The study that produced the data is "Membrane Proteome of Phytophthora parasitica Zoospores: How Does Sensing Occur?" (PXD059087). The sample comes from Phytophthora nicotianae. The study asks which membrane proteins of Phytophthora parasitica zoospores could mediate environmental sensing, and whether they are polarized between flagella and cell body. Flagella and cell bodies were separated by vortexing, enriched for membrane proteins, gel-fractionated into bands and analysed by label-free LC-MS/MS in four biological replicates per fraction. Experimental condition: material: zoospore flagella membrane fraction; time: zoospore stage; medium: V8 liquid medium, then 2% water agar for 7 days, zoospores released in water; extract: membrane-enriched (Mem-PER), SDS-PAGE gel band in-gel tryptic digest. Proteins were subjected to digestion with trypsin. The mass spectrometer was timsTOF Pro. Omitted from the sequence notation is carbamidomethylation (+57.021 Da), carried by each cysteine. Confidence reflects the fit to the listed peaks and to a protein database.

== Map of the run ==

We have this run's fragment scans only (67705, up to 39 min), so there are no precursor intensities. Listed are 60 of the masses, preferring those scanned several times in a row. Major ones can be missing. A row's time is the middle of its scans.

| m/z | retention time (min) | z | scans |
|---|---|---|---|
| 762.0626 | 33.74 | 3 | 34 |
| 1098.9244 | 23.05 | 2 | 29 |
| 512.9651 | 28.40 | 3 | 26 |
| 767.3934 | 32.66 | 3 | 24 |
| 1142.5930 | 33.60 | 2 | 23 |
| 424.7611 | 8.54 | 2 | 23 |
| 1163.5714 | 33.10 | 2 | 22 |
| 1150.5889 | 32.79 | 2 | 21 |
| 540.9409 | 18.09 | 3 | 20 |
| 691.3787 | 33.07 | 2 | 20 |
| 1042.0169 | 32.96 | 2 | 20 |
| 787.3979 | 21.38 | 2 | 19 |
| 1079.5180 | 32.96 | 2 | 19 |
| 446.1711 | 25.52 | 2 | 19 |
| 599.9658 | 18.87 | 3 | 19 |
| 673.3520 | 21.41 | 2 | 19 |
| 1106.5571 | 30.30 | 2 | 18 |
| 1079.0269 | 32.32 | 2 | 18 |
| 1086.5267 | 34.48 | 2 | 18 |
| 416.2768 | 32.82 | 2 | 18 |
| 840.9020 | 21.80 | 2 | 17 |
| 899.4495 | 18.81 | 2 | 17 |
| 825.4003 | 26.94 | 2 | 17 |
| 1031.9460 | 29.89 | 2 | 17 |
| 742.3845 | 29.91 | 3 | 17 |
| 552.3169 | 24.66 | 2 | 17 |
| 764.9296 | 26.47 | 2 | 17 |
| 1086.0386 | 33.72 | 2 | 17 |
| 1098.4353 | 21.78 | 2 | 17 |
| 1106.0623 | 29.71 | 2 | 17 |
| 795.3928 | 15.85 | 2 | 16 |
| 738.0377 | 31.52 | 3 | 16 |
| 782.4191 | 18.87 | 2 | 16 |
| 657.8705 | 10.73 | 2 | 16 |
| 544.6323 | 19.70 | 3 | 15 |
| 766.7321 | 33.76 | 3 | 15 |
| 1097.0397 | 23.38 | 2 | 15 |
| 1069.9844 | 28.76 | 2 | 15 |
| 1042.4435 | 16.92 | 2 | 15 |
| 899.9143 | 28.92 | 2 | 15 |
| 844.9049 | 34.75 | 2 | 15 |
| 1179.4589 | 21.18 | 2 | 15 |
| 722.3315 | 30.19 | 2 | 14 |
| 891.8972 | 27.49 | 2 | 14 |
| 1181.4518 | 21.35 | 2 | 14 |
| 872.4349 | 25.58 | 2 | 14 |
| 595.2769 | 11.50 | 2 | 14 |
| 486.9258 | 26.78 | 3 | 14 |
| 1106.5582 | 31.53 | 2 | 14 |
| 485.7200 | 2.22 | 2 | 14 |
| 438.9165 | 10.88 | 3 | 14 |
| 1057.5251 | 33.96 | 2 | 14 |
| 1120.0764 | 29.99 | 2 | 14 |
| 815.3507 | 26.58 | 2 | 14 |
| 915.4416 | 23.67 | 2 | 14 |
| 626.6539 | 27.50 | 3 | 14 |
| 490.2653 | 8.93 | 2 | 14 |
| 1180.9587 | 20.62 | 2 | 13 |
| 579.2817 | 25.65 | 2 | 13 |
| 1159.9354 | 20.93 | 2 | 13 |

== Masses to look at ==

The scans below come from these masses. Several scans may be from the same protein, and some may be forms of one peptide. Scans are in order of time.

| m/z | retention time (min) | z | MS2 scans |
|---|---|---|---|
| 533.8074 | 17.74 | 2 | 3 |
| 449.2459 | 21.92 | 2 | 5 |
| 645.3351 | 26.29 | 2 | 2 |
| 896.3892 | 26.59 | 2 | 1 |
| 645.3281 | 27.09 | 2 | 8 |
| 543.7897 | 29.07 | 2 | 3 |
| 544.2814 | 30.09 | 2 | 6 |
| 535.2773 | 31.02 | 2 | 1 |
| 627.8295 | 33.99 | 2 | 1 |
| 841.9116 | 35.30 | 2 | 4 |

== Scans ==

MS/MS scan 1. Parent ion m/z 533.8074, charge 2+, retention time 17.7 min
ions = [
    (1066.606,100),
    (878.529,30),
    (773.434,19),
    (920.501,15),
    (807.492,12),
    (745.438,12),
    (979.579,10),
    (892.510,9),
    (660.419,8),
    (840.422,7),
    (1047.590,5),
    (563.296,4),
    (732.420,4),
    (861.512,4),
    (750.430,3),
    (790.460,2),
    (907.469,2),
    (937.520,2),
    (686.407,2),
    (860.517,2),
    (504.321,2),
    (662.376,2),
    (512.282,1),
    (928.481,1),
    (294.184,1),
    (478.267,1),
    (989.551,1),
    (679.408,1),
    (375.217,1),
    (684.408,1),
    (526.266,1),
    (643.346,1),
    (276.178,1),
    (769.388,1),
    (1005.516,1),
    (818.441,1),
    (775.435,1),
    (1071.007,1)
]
Sequence: STAFRPIFK, firm, 99%
From: Cytochrome b (cob, A0A222AK31)
Peak annotations:
294.18: y2
504.32: y4
660.42: y5
807.49: y6
878.53: y7
979.58: y8
563.30: b5
773.43: b7
920.50: b8
790.46: y6-NH3
745.44: a7
892.51: a8
1066.61: precursor
375.22: AFR internal

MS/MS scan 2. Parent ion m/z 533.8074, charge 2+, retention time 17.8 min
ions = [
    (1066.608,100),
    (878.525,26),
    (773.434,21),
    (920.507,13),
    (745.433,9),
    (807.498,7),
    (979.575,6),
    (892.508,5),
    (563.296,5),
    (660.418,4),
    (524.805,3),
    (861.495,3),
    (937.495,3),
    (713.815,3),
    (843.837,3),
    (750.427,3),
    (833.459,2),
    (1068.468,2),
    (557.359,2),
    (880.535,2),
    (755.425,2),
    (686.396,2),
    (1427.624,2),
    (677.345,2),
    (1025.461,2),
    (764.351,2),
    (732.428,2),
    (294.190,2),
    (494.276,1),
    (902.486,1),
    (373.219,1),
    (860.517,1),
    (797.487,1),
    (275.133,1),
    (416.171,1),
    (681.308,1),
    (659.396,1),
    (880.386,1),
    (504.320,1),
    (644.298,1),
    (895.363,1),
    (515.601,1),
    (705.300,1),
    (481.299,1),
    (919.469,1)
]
The same precursor as scan 1 and at about the same time. Shared peaks include that scan's b5, b7, b8, y4, y5, y6, y7 and y8.
Sequence: STAFRPIFK, firm, 99%
From: Cytochrome b (cob, A0A222AK31)
Peak annotations:
504.32: y4
660.42: y5
807.50: y6
878.53: y7
979.58: y8
563.30: b5
773.43: b7
920.51: b8
861.50: y7-NH3
755.43: b7-H2O
902.49: b8-H2O
892.51: a8
524.81: precursor-H2O^2+
1066.61: precursor

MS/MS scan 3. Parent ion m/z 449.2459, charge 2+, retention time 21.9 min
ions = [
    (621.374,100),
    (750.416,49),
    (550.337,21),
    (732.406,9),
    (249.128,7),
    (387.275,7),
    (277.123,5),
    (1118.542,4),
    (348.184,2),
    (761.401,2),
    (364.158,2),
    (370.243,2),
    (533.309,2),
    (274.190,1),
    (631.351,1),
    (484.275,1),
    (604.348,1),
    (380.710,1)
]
Sequence: FEAYLVR, firm, 99%
From: Cytochrome b (cob, A0A222AK31)
Peak annotations:
274.19: y2
387.28: y3
550.34: y4
621.37: y5
750.42: y6
277.12: b2
370.24: y3-NH3
533.31: y4-NH3
604.35: y5-NH3
732.41: y6-H2O
249.13: a2

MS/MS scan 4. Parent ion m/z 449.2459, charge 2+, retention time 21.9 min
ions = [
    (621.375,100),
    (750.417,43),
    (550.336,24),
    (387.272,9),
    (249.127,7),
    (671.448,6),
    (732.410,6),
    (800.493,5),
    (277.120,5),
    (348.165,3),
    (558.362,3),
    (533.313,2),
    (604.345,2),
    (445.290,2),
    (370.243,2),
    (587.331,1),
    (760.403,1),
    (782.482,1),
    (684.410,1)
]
The same precursor as scan 3 and at about the same time. Recurring here: scan 3's b2, y3, y4, y5 and y6.
Sequence: FEAYLVR, firm, 99%
From: Cytochrome b (cob, A0A222AK31)
Peak annotations:
387.27: y3
550.34: y4
621.38: y5
750.42: y6
277.12: b2
370.24: y3-NH3
533.31: y4-NH3
604.35: y5-NH3
732.41: y6-H2O
249.13: a2

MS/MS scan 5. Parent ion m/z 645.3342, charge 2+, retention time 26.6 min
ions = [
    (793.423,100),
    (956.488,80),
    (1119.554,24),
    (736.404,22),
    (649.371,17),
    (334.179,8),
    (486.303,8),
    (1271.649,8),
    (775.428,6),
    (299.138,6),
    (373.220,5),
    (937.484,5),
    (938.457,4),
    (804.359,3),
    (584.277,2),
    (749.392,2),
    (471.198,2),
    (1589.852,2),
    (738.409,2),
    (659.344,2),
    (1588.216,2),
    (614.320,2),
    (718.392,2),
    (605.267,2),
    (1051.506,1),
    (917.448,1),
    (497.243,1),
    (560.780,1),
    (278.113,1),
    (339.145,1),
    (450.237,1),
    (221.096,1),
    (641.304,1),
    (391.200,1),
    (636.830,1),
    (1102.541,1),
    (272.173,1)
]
Sequence: GLYYGSYITPR, firm, 99%
From: Cytochrome b (cob, A0A222AK31)
Peak annotations:
272.17: y2
373.22: y3
486.30: y4
649.37: y5
736.40: y6
793.42: y7
956.49: y8
1119.55: y9
334.18: b3
497.24: b4
641.30: b6
804.36: b7
917.45: b8
718.39: y6-H2O
1102.54: y9-NH3

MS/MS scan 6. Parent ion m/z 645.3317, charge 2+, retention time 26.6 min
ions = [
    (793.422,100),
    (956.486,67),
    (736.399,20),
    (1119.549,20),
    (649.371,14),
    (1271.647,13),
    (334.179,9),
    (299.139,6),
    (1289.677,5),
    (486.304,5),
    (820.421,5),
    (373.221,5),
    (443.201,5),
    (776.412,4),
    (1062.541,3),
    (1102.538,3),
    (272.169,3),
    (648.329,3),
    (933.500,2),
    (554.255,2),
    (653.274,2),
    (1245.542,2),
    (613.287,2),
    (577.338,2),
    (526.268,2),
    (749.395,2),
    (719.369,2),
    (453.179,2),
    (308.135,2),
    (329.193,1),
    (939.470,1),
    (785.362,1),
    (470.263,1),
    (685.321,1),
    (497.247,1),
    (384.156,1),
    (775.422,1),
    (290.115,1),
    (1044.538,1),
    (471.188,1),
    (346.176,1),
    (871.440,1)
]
The same precursor as scan 5 and at about the same time. Shared peaks include that scan's y2, y3, y4, y5, y6, y7, y8 and y9.
Sequence: GLYYGSYITPR, firm, 99%
From: Cytochrome b (cob, A0A222AK31)
Peak annotations:
272.17: y2
373.22: y3
486.30: y4
649.37: y5
736.40: y6
793.42: y7
956.49: y8
1119.55: y9
334.18: b3
497.25: b4
554.26: b5
719.37: y6-NH3
775.42: y7-H2O
939.47: y8-NH3
1102.54: y9-NH3
526.27: a5
384.16: YYG internal
471.19: YYGS internal
Probably co-isolated: LLELTAGTTDVR/2 at m/z 644.86, with y6 648.33, y8 820.42, y9 933.50, y10 1062.54

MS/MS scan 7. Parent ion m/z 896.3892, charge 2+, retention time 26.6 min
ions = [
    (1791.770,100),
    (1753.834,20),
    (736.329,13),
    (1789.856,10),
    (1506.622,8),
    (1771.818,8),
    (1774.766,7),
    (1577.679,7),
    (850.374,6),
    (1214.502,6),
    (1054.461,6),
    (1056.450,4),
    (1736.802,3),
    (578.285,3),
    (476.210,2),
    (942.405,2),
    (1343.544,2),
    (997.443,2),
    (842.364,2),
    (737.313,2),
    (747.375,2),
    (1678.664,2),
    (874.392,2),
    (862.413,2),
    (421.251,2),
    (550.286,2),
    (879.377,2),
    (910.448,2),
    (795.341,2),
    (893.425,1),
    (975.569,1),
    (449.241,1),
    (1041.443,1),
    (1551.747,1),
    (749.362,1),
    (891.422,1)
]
Sequence: LTAYECGFNPYDDAR, firm, 99%
From: NADH-ubiquinone oxidoreductase chain 3 (nad3, A0A222AK50)
Peak annotations:
476.21: y4
736.33: y6
850.37: y7
997.44: y8
1054.46: y9
1214.50: y10
1343.54: y11
1506.62: y12
1678.66: y14
449.24: b4
578.29: b5
795.34: b7
942.41: b8
1056.45: b9
550.29: a5
1791.77: precursor

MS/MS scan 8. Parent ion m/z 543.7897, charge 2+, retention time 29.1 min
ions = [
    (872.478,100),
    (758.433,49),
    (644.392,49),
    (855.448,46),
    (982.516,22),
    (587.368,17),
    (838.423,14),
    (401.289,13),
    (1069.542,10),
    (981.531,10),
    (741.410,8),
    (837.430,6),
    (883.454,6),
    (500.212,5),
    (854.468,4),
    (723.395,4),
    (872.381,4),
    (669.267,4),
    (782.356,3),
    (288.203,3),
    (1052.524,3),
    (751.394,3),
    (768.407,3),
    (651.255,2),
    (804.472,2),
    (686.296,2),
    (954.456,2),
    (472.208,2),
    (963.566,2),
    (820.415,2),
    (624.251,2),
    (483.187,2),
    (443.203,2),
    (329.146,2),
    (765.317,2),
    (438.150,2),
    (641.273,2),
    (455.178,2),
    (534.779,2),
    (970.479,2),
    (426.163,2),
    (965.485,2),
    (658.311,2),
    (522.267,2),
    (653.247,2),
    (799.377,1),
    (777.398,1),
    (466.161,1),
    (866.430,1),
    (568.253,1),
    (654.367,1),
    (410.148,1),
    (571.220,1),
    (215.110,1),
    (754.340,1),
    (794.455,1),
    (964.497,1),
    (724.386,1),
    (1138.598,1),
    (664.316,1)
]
Sequence: DVNNGWLIR, firm, 99%
From: Cytochrome b (cob, A0A222AK31)
Peak annotations:
288.20: y2
401.29: y3
587.37: y4
644.39: y5
758.43: y6
872.48: y7
329.15: b3
500.21: b5
686.30: b6
799.38: b7
741.41: y6-NH3
855.45: y7-NH3
426.16: b4-NH3
483.19: b5-NH3
669.27: b6-NH3
782.36: b7-NH3
534.78: precursor-H2O^2+

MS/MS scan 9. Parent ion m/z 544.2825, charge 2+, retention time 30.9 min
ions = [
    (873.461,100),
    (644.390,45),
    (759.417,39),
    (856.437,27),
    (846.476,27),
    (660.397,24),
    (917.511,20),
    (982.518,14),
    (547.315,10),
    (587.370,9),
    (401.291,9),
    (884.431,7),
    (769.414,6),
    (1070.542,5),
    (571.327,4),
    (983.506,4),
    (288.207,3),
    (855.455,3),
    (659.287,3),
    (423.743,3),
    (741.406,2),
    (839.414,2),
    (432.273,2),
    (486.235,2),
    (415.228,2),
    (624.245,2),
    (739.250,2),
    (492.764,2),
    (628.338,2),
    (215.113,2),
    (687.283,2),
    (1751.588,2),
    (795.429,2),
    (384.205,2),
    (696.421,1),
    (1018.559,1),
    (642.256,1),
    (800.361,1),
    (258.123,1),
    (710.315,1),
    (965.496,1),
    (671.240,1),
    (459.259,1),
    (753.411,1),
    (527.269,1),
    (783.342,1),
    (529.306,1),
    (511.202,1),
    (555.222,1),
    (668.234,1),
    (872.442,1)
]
Relative to scan 8, the neutral mass is about 0.99 Da heavier. The peaks in common include that scan's y2, y3, y4 and y5. Moved by the same mass: that scan's b6 to 687.28, b7 to 800.36, y6 to 759.42, y7 to 873.46.
Sequence: DVNN[Deamidated]GWLIR, firm, 99%
From: Cytochrome b (cob, A0A222AK31)
Peak annotations:
288.21: y2
401.29: y3
587.37: y4
644.39: y5
759.42: y6
873.46: y7
687.28: b6
800.36: b7
856.44: y7-NH3
783.34: b7-NH3

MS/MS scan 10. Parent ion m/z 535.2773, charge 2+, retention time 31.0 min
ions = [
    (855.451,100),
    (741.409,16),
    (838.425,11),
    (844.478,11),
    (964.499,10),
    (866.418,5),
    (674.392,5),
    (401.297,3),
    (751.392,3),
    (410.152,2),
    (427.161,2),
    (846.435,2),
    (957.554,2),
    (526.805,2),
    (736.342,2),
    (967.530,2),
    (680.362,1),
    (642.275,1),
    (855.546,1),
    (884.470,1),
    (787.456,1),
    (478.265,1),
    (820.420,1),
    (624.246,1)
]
Sequence: no peptide assigned

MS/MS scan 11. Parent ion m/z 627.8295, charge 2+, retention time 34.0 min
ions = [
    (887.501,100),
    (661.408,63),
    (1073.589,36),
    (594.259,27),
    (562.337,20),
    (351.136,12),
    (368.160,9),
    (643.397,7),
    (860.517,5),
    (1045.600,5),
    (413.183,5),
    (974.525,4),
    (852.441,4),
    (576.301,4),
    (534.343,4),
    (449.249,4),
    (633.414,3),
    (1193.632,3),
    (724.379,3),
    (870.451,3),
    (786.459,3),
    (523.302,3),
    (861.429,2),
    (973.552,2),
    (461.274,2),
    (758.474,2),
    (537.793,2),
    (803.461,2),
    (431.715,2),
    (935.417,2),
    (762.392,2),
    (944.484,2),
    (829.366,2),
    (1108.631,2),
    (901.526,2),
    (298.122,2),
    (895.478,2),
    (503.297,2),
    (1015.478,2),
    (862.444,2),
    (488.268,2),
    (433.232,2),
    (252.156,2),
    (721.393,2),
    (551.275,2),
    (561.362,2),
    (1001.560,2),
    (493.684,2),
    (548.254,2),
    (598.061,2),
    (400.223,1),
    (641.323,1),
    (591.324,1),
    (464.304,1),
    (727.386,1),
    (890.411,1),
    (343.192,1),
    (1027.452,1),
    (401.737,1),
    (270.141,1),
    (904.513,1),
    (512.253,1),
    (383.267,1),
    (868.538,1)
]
Sequence: TPLHIVPEWY, firm, 98%
From: Cytochrome b (cob, A0A222AK31)
Peak annotations:
368.16: y2
594.26: y4
449.25: b4
562.34: b5
661.41: b6
887.50: b8
1073.59: b9
643.40: b6-H2O
534.34: a5
633.41: a6
413.18: PEW internal
512.25: VPEW internal

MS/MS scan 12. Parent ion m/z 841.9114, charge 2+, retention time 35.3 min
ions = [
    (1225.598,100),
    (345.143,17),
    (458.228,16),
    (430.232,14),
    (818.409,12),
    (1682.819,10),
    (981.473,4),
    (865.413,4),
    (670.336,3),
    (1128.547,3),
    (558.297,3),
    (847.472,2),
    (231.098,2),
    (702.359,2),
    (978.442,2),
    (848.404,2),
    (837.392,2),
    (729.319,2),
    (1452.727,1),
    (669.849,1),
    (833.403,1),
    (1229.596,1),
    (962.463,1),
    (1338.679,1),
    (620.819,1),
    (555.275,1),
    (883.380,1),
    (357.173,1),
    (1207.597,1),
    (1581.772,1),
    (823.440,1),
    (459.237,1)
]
Sequence: TENIPFYPYFYTK, firm, 99%
From: Cytochrome b (cob, A0A222AK31)
Peak annotations:
558.30: y4
818.41: y6
981.47: y7
1128.55: y8
1225.60: y9
1338.68: y10
669.85: y10^2+
1452.73: y11
1581.77: y12
231.10: b2
345.14: b3
458.23: b4
555.28: b5
702.36: b6
865.41: b7
962.46: b8
1207.60: y9-H2O
430.23: a4
833.40: precursor-NH3^2+
1682.82: precursor

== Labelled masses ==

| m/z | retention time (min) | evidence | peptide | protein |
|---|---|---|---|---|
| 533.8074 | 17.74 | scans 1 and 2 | STAFRPIFK | cob |
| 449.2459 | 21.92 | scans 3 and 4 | FEAYLVR | cob |
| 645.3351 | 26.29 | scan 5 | GLYYGSYITPR | cob |
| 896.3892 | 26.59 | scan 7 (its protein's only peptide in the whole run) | LTAYECGFNPYDDAR | nad3 (rests on one peptide) |
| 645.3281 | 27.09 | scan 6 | GLYYGSYITPR | cob |
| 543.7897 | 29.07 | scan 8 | DVNNGWLIR | cob |
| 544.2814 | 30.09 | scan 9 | DVNN[Deamidated]GWLIR | cob |
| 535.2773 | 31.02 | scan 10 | unknown | - |
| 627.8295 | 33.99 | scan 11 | TPLHIVPEWY | cob |
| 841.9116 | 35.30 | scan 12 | TENIPFYPYFYTK | cob |

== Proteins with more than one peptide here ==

- Scans 1, 2, 3, 4, 5, 6, 8, 9, 11 and 12: 6 peptides of Cytochrome b (cob, A0A222AK31). These scans cover residues 70-78, 99-109, 215-227, 264-273, 314-322 and 372-378 of its 382 residues.